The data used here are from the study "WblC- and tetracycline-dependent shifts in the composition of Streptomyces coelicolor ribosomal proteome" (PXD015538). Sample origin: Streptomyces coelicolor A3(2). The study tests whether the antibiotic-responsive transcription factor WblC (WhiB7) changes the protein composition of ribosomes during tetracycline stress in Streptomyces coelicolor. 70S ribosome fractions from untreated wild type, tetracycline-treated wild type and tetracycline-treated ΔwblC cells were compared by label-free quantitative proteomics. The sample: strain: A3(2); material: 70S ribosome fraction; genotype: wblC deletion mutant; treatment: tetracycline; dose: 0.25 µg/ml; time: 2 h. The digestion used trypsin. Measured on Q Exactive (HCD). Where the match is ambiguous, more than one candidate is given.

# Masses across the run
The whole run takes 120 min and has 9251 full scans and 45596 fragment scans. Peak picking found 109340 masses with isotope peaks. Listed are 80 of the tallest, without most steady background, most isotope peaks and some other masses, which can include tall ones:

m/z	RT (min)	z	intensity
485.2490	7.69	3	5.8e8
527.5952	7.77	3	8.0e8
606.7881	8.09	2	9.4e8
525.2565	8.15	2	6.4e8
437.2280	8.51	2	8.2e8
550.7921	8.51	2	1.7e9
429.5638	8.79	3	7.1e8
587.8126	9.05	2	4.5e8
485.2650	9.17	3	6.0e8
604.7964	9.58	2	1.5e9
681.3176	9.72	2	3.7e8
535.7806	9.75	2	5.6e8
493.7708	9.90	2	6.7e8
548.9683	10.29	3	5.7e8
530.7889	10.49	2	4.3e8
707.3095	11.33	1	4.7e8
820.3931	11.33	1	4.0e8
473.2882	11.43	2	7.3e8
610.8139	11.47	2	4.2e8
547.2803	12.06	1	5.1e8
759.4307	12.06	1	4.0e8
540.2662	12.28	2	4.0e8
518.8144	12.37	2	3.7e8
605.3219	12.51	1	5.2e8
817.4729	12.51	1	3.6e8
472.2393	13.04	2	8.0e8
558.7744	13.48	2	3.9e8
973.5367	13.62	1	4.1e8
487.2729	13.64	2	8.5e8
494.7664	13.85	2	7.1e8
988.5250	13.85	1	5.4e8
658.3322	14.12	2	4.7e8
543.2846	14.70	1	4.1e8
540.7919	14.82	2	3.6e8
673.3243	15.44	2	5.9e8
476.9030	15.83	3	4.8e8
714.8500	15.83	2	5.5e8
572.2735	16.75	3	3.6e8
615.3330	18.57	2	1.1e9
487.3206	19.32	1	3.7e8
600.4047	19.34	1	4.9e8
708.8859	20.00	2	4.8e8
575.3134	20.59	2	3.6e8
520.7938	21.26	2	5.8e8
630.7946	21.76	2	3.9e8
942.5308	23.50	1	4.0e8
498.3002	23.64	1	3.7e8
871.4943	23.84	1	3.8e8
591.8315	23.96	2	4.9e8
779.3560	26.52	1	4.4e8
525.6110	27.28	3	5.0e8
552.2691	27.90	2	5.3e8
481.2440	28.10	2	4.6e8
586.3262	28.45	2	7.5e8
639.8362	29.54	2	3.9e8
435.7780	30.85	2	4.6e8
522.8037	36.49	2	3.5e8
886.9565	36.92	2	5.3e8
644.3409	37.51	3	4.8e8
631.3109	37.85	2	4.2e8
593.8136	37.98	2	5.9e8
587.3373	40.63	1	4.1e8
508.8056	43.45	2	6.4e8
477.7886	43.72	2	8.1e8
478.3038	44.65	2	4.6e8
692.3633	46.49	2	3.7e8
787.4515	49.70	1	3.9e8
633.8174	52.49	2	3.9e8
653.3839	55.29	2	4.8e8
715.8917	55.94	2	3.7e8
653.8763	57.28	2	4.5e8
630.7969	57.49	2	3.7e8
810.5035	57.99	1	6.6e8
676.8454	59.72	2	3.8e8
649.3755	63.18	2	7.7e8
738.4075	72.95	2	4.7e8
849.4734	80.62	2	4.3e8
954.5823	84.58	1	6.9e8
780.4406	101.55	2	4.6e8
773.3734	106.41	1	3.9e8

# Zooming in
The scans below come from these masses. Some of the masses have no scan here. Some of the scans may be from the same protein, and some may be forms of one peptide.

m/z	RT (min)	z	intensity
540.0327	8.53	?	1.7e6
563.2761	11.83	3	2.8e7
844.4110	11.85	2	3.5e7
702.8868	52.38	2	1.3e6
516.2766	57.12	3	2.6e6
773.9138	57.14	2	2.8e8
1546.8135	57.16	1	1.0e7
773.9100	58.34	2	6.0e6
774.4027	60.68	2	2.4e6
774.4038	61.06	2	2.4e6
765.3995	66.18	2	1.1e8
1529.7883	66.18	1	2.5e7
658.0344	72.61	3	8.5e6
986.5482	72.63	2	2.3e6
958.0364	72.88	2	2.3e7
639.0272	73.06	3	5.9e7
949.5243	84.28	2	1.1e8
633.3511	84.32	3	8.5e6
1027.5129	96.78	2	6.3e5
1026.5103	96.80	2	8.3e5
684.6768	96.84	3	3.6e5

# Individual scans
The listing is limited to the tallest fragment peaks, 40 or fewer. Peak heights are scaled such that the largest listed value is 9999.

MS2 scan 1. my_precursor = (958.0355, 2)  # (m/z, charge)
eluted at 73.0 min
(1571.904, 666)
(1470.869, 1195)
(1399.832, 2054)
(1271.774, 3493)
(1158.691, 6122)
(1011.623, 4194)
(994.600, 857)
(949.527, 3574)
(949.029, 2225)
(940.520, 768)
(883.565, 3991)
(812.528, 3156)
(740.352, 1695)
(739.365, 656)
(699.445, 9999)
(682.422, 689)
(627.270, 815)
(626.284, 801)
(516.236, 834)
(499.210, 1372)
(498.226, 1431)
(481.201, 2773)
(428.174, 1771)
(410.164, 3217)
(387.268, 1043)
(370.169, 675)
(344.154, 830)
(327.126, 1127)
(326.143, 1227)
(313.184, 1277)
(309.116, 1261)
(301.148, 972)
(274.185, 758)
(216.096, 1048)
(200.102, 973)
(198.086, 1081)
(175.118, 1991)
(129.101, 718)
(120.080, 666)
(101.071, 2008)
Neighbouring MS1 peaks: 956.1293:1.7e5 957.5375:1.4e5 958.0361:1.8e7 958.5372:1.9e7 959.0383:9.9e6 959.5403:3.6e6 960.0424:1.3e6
Annotated peaks: 101.071 a1+, 120.080 immonium F, 175.118 y1+, 198.086 b2-H2O+, 200.102 int. AQ, 216.096 b2+, 274.185 y2+, 301.148 int. QTA, 313.184 int. AQL, 326.143 b3-H2O+, 327.126 b3-NH3+, 344.154 b3+, 387.268 y3+, 428.174 b4-NH3+, 498.226 b5-H2O+, 499.210 b5-NH3+, 516.236 b5+, 626.284 b6-H2O+, 627.270 b6-NH3+, 682.422 y6-NH3+, 699.445 y6+, 739.365 b7-H2O+, 740.352 b7-NH3+, 812.528 y7+, 883.565 y8+, 949.029 precursor-H2O++, 949.527 precursor-NH3++, 994.600 y9-NH3+, 1011.623 y9+, 1158.691 y10+, 1271.774 y11+, 1399.832 y12+, 1470.869 y13+, 1571.904 y14+
Call: QSQTAQLFQALPSKLVR
How sure: almost certain, 99%
Protein: Large ribosomal subunit protein uL10 (rplJ, P41103)

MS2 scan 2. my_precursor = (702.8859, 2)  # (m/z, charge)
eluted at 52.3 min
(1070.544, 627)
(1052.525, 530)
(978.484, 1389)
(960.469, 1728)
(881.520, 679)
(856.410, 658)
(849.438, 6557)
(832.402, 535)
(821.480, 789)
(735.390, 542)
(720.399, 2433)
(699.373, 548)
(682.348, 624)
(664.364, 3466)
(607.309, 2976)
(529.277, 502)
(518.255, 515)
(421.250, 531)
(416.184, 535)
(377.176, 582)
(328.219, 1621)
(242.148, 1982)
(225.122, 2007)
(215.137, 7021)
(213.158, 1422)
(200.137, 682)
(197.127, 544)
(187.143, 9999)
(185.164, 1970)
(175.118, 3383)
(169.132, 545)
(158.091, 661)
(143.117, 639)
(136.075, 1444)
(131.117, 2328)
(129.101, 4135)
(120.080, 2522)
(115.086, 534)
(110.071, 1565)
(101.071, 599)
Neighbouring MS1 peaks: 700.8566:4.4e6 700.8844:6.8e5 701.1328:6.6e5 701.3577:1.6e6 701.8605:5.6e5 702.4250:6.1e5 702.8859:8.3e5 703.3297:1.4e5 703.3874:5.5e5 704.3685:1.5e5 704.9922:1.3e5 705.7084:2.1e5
Annotated peaks: 129.101 y1-H2O+, 136.075 immonium Y, 185.164 int. LV-CO, 187.143 a2+, 197.127 b2-H2O+, 213.158 int. LV, 215.137 b2+, 328.219 b3+, 518.255 int. PSGYL, 664.364 y6+, 735.390 y7+, 832.402 y8-NH3+, 849.438 y8+, 960.469 y9-H2O+, 978.484 y9+
Call: TILVENAPSGYLK
How sure: almost certain, 99%
Protein: Circadian input-output histidine kinase CikA (SCO5748, O86808)

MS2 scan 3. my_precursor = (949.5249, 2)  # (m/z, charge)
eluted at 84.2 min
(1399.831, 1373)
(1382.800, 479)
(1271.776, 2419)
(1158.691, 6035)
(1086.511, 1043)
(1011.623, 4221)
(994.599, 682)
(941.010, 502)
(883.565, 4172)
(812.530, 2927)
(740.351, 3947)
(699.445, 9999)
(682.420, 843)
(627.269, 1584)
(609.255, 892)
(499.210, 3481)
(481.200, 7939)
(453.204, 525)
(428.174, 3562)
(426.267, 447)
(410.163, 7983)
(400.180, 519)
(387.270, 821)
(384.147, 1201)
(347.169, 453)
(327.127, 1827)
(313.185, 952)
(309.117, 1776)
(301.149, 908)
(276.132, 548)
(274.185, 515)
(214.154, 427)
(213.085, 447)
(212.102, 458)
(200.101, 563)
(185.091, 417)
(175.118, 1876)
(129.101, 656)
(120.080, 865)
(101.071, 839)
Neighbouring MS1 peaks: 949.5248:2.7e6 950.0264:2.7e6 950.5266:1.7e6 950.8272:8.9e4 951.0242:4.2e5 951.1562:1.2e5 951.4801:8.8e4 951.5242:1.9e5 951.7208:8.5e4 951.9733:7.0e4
Relative to scan 1, the neutral mass is about 17.02 Da lighter. The peaks in common include scan 1's y3+, y6+, y7+, y8+, y9+, y10+, y11+ and y12+. Moved by the same mass: that scan's b3+ to 327.127, b5+ to 499.210.
Annotated peaks: 101.071 immonium Q, 120.080 immonium F, 175.118 y1+, 185.091 int. PS, 200.101 int. AQ, 274.185 y2+, 276.132 int. FQ, 301.149 int. QTA, 309.117 b3-H2O+, 313.185 int. AQL, 327.127 b3+, 347.169 int. FQA, 387.270 y3+, 400.180 a4+, 410.163 b4-H2O+, 426.267 int. LPSK, 428.174 b4+, 481.200 b5-H2O+, 499.210 b5+, 609.255 b6-H2O+, 627.269 b6+, 682.420 y6-NH3+, 699.445 y6+, 740.351 b7+, 812.530 y7+, 883.565 y8+, 941.010 precursor-NH3++, 994.599 y9-NH3+, 1011.623 y9+, 1086.511 b10+, 1158.691 y10+, 1271.776 y11+, 1382.800 y12-NH3+, 1399.831 y12+
Call: [Gln->pyro-Glu]-QSQTAQLFQALPSKLVR
How sure: almost certain, 99%
Protein: Large ribosomal subunit protein uL10 (rplJ, P41103)

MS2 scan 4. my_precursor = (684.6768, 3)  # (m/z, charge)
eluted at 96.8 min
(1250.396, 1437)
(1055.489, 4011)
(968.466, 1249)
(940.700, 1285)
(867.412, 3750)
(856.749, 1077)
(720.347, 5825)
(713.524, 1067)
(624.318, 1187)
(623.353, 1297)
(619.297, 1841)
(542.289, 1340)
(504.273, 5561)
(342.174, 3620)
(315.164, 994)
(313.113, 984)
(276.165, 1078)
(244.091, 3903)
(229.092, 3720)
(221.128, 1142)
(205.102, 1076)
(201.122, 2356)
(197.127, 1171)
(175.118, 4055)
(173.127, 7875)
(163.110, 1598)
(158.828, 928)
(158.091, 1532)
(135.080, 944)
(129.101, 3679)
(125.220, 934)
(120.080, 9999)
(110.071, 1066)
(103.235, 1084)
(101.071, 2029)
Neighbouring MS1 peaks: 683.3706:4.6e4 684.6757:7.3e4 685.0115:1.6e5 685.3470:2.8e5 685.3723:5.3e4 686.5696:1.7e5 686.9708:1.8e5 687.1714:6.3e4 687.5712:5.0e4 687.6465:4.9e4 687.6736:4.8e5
Annotated peaks: 101.071 immonium Q, 120.080 immonium F, 158.091 y1-NH3+, 173.127 a2+, 175.118 y1+, 201.122 b2+, 229.092 int. NN, 244.091 int. DQ, 276.165 y2+, 315.164 b3+, 342.174 int. NNL, 504.273 y4+, 542.289 b5+, 619.297 y5+, 623.353 b6-H2O+, 720.347 y6+, 867.412 y7+, 968.466 y8+, 1055.489 y9+
Call: TVNNLVDQLSTFTDEVTR
How sure: almost certain, 99%
Protein: Circadian input-output histidine kinase CikA (SCO5748, O86808)

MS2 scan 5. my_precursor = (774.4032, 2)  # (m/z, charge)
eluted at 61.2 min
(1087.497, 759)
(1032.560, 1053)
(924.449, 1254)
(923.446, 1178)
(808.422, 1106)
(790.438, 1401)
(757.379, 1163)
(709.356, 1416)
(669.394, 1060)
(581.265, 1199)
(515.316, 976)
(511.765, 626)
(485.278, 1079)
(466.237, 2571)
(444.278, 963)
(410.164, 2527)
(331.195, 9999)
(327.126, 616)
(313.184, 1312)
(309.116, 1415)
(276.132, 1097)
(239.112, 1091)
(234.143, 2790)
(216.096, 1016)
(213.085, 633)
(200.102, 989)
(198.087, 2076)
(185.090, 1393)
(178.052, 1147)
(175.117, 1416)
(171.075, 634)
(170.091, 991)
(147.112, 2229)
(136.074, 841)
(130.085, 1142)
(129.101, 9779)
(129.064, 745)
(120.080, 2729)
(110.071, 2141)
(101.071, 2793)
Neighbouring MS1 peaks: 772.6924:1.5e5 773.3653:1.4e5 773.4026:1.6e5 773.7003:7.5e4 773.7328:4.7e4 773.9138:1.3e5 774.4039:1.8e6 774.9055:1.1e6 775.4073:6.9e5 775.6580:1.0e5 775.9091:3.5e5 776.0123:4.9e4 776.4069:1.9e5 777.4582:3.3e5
Annotated peaks: 101.071 a1+, 120.080 immonium F, 129.101 y1-H2O+, 130.085 y1-NH3+, 147.112 y1+, 185.090 int. PS, 198.087 b2-H2O+, 200.102 int. QA, 216.096 b2+, 234.143 y2+, 276.132 int. FQ, 313.184 y3-H2O+, 327.126 b3-NH3+, 331.195 y3+, 444.278 y4+, 515.316 y5+, 790.438 y7+, 1032.560 y9+, 1087.497 b10-NH3+
Call: QSQTAQ[Deamidated]LFQALPSK
How sure: highly likely, 90%
Runners-up: QSQ[Deamidated]TAQLFQALPSK - less likely, 5%
These differ only in where the modification sits.
Protein: Large ribosomal subunit protein uL10 (rplJ, P41103)

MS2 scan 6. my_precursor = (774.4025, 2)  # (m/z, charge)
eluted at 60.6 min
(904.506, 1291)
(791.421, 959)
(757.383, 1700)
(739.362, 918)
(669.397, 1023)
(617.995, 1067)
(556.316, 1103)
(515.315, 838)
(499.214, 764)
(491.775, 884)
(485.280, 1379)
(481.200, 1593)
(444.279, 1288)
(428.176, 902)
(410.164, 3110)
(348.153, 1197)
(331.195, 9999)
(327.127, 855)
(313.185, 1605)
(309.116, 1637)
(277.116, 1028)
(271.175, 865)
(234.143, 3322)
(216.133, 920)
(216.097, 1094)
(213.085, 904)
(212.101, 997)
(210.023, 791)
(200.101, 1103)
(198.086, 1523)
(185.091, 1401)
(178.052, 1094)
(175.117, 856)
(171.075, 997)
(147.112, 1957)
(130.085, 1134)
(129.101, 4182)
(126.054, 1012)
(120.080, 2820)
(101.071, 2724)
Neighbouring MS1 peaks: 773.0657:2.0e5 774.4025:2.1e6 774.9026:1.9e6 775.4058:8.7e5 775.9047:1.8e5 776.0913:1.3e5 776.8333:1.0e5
Same precursor as scan 5. A modification may sit on another residue here, which would move the fragments between the two sites. Shared peaks include scan 5's b2+, y1+, y2+, y3+, y4+ and y5+.
Annotated peaks: 101.071 a1+, 120.080 immonium F, 129.101 y1-H2O+, 130.085 y1-NH3+, 147.112 y1+, 185.091 int. PS, 198.086 b2-H2O+, 200.101 int. AQ, 216.097 b2+, 216.133 y2-H2O+, 234.143 y2+, 277.116 int. FQ[Deamidated], 313.185 y3-H2O+, 327.127 b3-NH3+, 331.195 y3+, 348.153 int. FQ[Deamidated]A, 428.176 b4-NH3+, 444.279 y4+, 499.214 b5-NH3+, 515.315 y5+, 739.362 b7-H2O+, 757.383 b7+, 791.421 y7+, 904.506 y8+
Call: QSQTAQLFQ[Deamidated]ALPSK
How sure: highly likely, 95%
Protein: Large ribosomal subunit protein uL10 (rplJ, P41103)

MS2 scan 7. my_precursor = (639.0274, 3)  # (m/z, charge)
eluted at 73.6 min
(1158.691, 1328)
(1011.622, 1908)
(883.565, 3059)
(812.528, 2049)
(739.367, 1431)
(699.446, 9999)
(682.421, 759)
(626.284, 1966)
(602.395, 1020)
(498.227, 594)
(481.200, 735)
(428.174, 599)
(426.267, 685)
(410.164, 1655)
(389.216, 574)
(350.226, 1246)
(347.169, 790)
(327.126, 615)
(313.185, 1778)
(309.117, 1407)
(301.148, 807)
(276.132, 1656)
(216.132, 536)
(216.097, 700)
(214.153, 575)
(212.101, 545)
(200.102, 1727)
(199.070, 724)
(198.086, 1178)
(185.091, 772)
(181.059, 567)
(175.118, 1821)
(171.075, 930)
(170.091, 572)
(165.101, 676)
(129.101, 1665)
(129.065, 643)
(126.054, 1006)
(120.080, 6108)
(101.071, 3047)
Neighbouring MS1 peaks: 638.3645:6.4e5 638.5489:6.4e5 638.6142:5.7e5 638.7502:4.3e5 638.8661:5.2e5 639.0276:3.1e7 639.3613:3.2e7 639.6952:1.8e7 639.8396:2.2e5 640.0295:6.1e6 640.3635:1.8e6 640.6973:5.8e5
Same neutral mass as scan 1, in a different charge state. Recurring here: scan 1's b2+, y1+, y6+, y7+, y8+, y9+ and y10+.
Annotated peaks: 101.071 a1+, 120.080 immonium F, 175.118 y1+, 185.091 int. PS, 198.086 b2-H2O+, 199.070 b2-NH3+, 200.102 int. AQ, 216.097 b2+, 216.132 int. SK, 276.132 int. FQ, 301.148 int. QTA, 313.185 int. AQL, 327.126 b3-NH3+, 347.169 int. FQA, 350.226 y6++, 389.216 int. QLF, 426.267 int. LPSK, 428.174 b4-NH3+, 498.227 b5-H2O+, 602.395 y5+, 626.284 b6-H2O+, 682.421 y6-NH3+, 699.446 y6+, 739.367 b7-H2O+, 812.528 y7+, 883.565 y8+, 1011.622 y9+, 1158.691 y10+
Call: QSQTAQLFQALPSKLVR
How sure: almost certain, 99%
Protein: Large ribosomal subunit protein uL10 (rplJ, P41103)

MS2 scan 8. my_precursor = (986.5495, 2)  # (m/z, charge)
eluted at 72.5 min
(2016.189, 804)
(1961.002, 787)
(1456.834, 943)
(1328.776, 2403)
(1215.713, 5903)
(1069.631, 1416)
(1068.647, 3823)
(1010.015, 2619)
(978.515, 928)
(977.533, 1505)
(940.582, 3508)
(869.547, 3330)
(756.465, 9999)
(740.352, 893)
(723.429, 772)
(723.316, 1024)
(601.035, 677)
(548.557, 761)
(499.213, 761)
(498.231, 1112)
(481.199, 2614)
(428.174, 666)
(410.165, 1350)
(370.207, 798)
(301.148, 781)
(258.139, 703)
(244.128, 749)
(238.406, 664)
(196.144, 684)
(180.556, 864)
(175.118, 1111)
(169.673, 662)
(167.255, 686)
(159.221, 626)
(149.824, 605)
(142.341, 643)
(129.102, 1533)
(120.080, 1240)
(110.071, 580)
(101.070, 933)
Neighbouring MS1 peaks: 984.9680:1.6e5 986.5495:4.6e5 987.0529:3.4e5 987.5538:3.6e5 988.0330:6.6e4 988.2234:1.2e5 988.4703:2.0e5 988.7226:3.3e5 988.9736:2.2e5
Annotated peaks: 101.070 a1+, 120.080 immonium F, 175.118 y1+, 301.148 int. QTA, 370.207 int. PSK[Carbamidomethyl], 428.174 b4-NH3+, 498.231 b5-H2O+, 499.213 b5-NH3+, 740.352 b7-NH3+, 756.465 y6+, 869.547 y7+, 940.582 y8+, 977.533 precursor-H2O++, 1068.647 y9+, 1215.713 y10+, 1328.776 y11+, 1456.834 y12+
Call: QSQTAQLFQALPSK[Carbamidomethyl]LVR
How sure: less likely, 35%
Protein: Large ribosomal subunit protein uL10 (rplJ, P41103), if the peptide is right

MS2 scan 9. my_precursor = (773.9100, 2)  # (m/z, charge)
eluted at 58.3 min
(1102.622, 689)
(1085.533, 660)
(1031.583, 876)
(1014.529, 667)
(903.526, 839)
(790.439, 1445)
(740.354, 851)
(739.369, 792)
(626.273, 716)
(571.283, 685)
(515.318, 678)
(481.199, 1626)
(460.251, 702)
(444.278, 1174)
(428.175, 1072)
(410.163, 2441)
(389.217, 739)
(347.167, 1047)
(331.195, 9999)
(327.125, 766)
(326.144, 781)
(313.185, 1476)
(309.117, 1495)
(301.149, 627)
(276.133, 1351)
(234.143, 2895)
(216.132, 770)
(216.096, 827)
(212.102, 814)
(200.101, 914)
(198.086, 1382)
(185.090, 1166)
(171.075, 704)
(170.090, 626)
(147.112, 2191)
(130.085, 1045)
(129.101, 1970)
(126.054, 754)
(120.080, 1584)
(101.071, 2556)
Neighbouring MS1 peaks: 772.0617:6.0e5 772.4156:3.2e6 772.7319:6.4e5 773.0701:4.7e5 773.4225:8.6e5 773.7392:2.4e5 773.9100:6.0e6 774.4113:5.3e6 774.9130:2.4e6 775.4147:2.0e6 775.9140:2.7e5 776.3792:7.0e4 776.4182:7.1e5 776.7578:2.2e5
Against scan 6, the neutral mass is about 0.99 Da lighter. Shared peaks include scan 6's b2+, y1+, y2+, y3+, y4+ and y5+. Moved by the same mass: scan 6's y7+ to 790.439, y8+ to 903.526.
Annotated peaks: 101.071 a1+, 120.080 immonium F, 129.101 y1-H2O+, 130.085 y1-NH3+, 147.112 y1+, 185.090 int. PS, 198.086 b2-H2O+, 200.101 int. AQ, 216.096 b2+, 216.132 y2-H2O+, 234.143 y2+, 276.133 int. FQ, 301.149 int. QTA, 313.185 y3-H2O+, 326.144 b3-H2O+, 327.125 b3-NH3+, 331.195 y3+, 347.167 int. FQA, 389.217 int. QLF, 428.175 b4-NH3+, 444.278 y4+, 460.251 int. AQLF, 515.318 y5+, 739.369 b7-H2O+, 740.354 b7-NH3+, 790.439 y7+, 903.526 y8+, 1031.583 y9+, 1085.533 b10-H2O+, 1102.622 y10+
Call: QSQTAQLFQALPSK
How sure: almost certain, 99%
Protein: Large ribosomal subunit protein uL10 (rplJ, P41103)

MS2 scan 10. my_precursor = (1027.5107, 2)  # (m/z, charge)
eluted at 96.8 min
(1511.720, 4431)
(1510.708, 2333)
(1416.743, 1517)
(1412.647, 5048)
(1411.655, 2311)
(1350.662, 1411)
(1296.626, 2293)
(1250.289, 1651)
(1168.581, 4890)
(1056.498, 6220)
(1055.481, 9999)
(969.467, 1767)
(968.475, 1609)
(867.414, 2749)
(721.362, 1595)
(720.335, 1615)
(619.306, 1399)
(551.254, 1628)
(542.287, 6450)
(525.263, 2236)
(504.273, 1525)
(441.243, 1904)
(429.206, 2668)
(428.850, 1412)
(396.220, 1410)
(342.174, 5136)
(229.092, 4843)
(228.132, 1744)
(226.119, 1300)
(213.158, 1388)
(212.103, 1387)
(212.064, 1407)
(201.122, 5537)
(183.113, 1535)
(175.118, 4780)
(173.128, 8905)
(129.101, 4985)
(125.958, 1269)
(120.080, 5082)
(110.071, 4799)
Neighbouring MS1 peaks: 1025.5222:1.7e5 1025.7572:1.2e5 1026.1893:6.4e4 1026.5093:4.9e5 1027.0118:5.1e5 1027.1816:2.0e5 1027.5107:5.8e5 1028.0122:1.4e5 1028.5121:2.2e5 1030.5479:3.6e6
Annotated peaks: 120.080 immonium F, 173.128 a2+, 175.118 y1+, 183.113 b2-H2O+, 201.122 b2+, 213.158 int. LV, 228.132 int. NL, 229.092 int. NN, 342.174 int. NNL, 429.206 b4+, 441.243 int. VNNL, 504.273 y4+, 525.263 b5-NH3+, 542.287 b5+, 619.306 y5+, 720.335 y6+, 867.414 y7+, 968.475 y8+, 1055.481 y9+, 1168.581 y10+, 1296.626 y11+, 1411.655 y12+, 1412.647 y12+ isotope, 1510.708 y13+, 1511.720 y13+ isotope
Call: TVNNLVDQLSTFTDEVTR isolated at M+2
How sure: almost certain, 98%
Protein: Circadian input-output histidine kinase CikA (SCO5748, O86808)

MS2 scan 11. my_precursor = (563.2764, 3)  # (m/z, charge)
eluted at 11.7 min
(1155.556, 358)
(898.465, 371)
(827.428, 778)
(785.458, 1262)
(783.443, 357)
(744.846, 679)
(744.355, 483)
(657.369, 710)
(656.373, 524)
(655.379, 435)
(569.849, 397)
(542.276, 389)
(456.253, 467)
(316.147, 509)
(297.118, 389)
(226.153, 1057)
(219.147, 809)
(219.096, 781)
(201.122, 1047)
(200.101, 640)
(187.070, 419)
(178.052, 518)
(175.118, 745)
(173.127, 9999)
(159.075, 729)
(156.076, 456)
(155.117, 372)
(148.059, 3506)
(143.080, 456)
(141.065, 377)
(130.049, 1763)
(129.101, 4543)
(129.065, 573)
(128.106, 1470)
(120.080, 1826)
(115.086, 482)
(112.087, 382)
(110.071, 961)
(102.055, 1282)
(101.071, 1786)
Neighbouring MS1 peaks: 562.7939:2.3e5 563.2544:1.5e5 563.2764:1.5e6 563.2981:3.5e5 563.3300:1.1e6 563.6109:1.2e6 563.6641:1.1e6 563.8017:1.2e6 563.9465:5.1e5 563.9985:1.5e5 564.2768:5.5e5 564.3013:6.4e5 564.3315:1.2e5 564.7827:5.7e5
Annotated peaks: 101.071 immonium Q, 102.055 immonium E, 112.087 immonium R-NH3, 129.065 int. GA, 130.049 y1-H2O+, 148.059 y1+, 159.075 int. DA-CO, 173.127 a2+, 187.070 int. DA, 201.122 b2+, 219.096 y2+, 316.147 b3+, 456.253 int. DALR, 656.373 b6+, 744.355 y14++
Call: TVDALRAKQDEQGGAE
How sure: highly likely, 90%
Protein: Large ribosomal subunit protein uL10 (rplJ, P41103)

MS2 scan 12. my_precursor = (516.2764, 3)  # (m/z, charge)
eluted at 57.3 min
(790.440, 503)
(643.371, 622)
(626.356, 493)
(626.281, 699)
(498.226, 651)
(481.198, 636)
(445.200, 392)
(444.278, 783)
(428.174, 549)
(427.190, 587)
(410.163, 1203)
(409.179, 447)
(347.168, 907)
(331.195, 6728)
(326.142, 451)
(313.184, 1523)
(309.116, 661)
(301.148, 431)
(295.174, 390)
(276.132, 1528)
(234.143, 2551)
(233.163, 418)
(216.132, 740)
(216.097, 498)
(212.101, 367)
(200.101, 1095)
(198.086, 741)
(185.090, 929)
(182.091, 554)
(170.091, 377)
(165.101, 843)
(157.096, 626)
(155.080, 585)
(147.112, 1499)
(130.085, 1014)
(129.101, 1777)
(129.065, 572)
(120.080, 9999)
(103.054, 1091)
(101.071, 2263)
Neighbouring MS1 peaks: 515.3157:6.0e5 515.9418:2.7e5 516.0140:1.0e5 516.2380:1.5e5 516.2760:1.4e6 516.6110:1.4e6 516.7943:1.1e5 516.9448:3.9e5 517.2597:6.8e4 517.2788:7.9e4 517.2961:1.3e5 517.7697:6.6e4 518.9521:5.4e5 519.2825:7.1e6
The same neutral mass as scan 9, in a different charge state. Shared peaks include that scan's b2+, y1+, y2+, y3+, y4+ and y7+.
Annotated peaks: 101.071 a1+, 120.080 immonium F, 129.101 y1-H2O+, 130.085 y1-NH3+, 147.112 y1+, 157.096 y3-H2O++, 185.090 int. PS, 198.086 b2-H2O+, 200.101 int. AQ, 216.097 b2+, 216.132 y2-H2O+, 234.143 y2+, 276.132 int. FQ, 301.148 int. QTA, 313.184 y3-H2O+, 326.142 b3-H2O+, 331.195 y3+, 347.168 int. FQA, 427.190 b4-H2O+, 428.174 b4-NH3+, 444.278 y4+, 445.200 b4+, 498.226 b5-H2O+, 626.281 b6-H2O+, 643.371 y6+, 790.440 y7+
Call: QSQTAQLFQALPSK
How sure: almost certain, 99%
Protein: Large ribosomal subunit protein uL10 (rplJ, P41103)

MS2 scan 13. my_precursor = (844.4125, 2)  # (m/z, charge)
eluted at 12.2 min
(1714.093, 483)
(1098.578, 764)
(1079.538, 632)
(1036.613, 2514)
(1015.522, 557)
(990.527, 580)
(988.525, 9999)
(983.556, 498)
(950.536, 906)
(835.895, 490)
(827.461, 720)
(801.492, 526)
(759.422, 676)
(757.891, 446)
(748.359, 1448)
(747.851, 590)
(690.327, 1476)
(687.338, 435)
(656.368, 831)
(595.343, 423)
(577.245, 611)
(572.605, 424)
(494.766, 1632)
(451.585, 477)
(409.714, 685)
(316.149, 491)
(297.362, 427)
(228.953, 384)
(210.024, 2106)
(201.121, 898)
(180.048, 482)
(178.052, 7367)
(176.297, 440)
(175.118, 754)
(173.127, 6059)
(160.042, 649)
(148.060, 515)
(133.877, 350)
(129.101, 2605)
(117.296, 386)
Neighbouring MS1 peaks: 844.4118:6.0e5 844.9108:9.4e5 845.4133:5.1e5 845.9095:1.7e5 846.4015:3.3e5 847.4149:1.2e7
The same neutral mass as scan 11, at another charge. Recurring here: scan 11's b2+, b3+, b6+ and y1+.
Annotated peaks: 148.060 y1+, 173.127 a2+, 201.121 b2+, 316.149 b3+, 656.368 b6+, 835.895 precursor-NH3++, 983.556 b9+, 1098.578 b10+
Call: TVDALRAKQDEQGGAE
How sure: highly likely, 90%
Protein: Large ribosomal subunit protein uL10 (rplJ, P41103)

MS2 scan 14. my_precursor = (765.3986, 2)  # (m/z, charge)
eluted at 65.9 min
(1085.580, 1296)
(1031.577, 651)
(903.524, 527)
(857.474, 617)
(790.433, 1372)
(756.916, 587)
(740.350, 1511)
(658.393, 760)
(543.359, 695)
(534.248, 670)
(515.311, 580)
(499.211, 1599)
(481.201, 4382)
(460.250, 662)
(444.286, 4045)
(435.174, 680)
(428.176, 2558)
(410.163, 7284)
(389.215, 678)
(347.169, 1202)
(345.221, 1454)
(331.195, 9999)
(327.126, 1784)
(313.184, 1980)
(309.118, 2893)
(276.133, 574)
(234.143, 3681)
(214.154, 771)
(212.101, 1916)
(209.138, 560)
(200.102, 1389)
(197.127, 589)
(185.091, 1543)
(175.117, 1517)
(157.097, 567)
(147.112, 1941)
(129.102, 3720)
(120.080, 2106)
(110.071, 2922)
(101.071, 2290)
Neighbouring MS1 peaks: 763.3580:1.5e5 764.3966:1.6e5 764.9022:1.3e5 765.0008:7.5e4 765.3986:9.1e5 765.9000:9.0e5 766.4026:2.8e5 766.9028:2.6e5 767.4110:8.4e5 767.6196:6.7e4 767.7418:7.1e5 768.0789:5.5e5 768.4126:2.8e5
Compared with scan 9, this peptide measures about 17.02 Da lighter. Recurring here: that scan's y1+, y2+, y3+, y5+, y7+, y8+ and y9+.
Annotated peaks: 101.071 immonium Q, 120.080 immonium F, 129.102 y1-H2O+, 147.112 y1+, 157.097 int. PS-CO, 185.091 int. PS, 200.102 int. AQ, 234.143 y2+, 276.133 int. FQ, 309.118 b3-H2O+, 313.184 y3-H2O+, 327.126 b3+, 331.195 y3+, 347.169 int. FQA, 389.215 int. QLF, 410.163 b4-H2O+, 428.176 b4+, 460.250 int. AQLF, 481.201 b5-H2O+, 499.211 b5+, 515.311 y5+, 740.350 b7+, 790.433 y7+, 903.524 y8+, 1031.577 y9+, 1085.580 y10-NH3+
Call: [Gln->pyro-Glu]-QSQTAQLFQALPSK
How sure: almost certain, 99%
Protein: Large ribosomal subunit protein uL10 (rplJ, P41103)

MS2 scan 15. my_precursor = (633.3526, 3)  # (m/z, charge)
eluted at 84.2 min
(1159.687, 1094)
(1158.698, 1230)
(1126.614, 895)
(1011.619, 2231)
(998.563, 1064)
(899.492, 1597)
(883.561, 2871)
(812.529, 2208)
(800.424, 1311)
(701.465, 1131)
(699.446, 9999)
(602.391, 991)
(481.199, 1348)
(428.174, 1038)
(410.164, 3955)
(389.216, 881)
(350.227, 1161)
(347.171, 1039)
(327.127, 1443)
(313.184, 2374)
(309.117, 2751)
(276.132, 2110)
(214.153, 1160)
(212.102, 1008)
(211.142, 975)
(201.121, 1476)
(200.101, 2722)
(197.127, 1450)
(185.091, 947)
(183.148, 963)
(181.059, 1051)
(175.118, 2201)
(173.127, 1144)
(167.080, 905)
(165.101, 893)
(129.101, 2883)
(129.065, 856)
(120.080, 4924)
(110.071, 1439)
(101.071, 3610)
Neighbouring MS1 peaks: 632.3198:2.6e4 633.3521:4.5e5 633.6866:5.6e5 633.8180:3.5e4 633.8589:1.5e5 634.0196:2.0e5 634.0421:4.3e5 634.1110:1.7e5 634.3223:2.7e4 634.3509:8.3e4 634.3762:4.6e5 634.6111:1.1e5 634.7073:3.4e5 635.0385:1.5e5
The same neutral mass as scan 3, in a different charge state and at about the same time. Shared peaks include that scan's b3+, b4+, y1+, y6+, y7+, y8+, y9+ and y10+.
Annotated peaks: 101.071 immonium Q, 120.080 immonium F, 167.080 int. PS-H2O, 175.118 y1+, 181.059 b2-H2O+, 183.148 int. LP-CO, 185.091 int. PS, 200.101 int. AQ, 211.142 int. LP, 276.132 int. FQ, 309.117 b3-H2O+, 313.184 int. AQL, 327.127 b3+, 347.171 int. FQA, 350.227 y6++, 389.216 int. QLF, 410.164 b4-H2O+, 428.174 b4+, 481.199 b5-H2O+, 602.391 y5+, 699.446 y6+, 812.529 y7+, 883.561 y8+, 1011.619 y9+, 1158.698 y10+
Call: [Gln->pyro-Glu]-QSQTAQLFQALPSKLVR
How sure: almost certain, 99%
Protein: Large ribosomal subunit protein uL10 (rplJ, P41103)

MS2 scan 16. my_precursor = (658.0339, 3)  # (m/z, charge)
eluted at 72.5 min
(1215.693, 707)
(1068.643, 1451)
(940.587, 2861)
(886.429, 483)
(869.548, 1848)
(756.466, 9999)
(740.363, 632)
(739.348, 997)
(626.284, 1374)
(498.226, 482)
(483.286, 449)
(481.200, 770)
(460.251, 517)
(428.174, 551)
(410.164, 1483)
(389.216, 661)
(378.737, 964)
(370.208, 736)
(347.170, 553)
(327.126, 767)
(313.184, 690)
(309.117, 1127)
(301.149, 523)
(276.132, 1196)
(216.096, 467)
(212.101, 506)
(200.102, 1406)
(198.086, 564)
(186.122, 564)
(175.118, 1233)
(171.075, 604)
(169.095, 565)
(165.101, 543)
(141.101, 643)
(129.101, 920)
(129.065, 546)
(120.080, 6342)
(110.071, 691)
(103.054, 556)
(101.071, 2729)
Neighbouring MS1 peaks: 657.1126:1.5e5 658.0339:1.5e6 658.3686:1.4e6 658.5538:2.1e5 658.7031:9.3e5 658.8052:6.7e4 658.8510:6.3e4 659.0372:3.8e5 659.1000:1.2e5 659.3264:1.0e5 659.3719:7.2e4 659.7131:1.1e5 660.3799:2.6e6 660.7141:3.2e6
Annotated peaks: 101.071 a1+, 120.080 immonium F, 175.118 y1+, 198.086 b2-H2O+, 200.102 int. AQ, 216.096 b2+, 276.132 int. FQ, 301.149 int. QTA, 313.184 int. AQL, 327.126 b3-NH3+, 347.170 int. FQA, 370.208 int. PSK[Carbamidomethyl], 378.737 y6++, 389.216 int. QLF, 428.174 b4-NH3+, 460.251 int. AQLF, 483.286 int. LPSK[Carbamidomethyl], 498.226 b5-H2O+, 626.284 b6-H2O+, 756.466 y6+, 869.548 y7+, 886.429 b8-H2O+, 940.587 y8+, 1068.643 y9+
Call: QSQTAQLFQALPSK[Carbamidomethyl]LVR
How sure: less likely, 35%
Protein: Large ribosomal subunit protein uL10 (rplJ, P41103), if the peptide is right

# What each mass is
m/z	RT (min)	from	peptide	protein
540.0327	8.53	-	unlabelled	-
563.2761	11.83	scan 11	TVDALRAKQDEQGGAE	rplJ
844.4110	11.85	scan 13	TVDALRAKQDEQGGAE	rplJ
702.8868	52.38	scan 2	TILVENAPSGYLK	Circadian input-output histidine kinase CikA (O86808)
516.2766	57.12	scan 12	QSQTAQLFQALPSK	rplJ
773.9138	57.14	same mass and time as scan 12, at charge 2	QSQTAQLFQALPSK	rplJ
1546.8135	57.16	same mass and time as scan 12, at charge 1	QSQTAQLFQALPSK	rplJ
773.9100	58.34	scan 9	QSQTAQLFQALPSK	rplJ
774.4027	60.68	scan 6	QSQTAQLFQ[Deamidated]ALPSK	rplJ
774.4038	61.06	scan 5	QSQTAQ[Deamidated]LFQALPSK (site uncertain)	rplJ
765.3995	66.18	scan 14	[Gln->pyro-Glu]-QSQTAQLFQALPSK	rplJ
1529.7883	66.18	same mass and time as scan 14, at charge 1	[Gln->pyro-Glu]-QSQTAQLFQALPSK	rplJ
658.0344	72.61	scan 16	QSQTAQLFQALPSK[Carbamidomethyl]LVR (only a guess)	rplJ, if the peptide is right
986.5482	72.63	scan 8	QSQTAQLFQALPSK[Carbamidomethyl]LVR (only a guess)	rplJ, if the peptide is right
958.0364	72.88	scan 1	QSQTAQLFQALPSKLVR	rplJ
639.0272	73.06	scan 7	QSQTAQLFQALPSKLVR	rplJ
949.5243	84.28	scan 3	[Gln->pyro-Glu]-QSQTAQLFQALPSKLVR	rplJ
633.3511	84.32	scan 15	[Gln->pyro-Glu]-QSQTAQLFQALPSKLVR	rplJ
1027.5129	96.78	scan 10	TVNNLVDQLSTFTDEVTR isolated at M+2	Circadian input-output histidine kinase CikA (O86808)
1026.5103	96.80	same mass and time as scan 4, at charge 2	TVNNLVDQLSTFTDEVTR	Circadian input-output histidine kinase CikA (O86808)
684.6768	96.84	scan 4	TVNNLVDQLSTFTDEVTR	Circadian input-output histidine kinase CikA (O86808)

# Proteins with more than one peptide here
- Scans 1, 3, 5, 6, 7, 9, 11, 12, 13, 14 and 15: 3 peptides of Large ribosomal subunit protein uL10 (rplJ, P41103). These scans cover residues 144-176 of its 176 residues. Scans 8 and 16 may belong here too.
- Scans 2, 4 and 10: 2 peptides of Circadian input-output histidine kinase CikA (SCO5748, O86808). These scans cover residues 178-195 and 1213-1225 of its 1829 residues.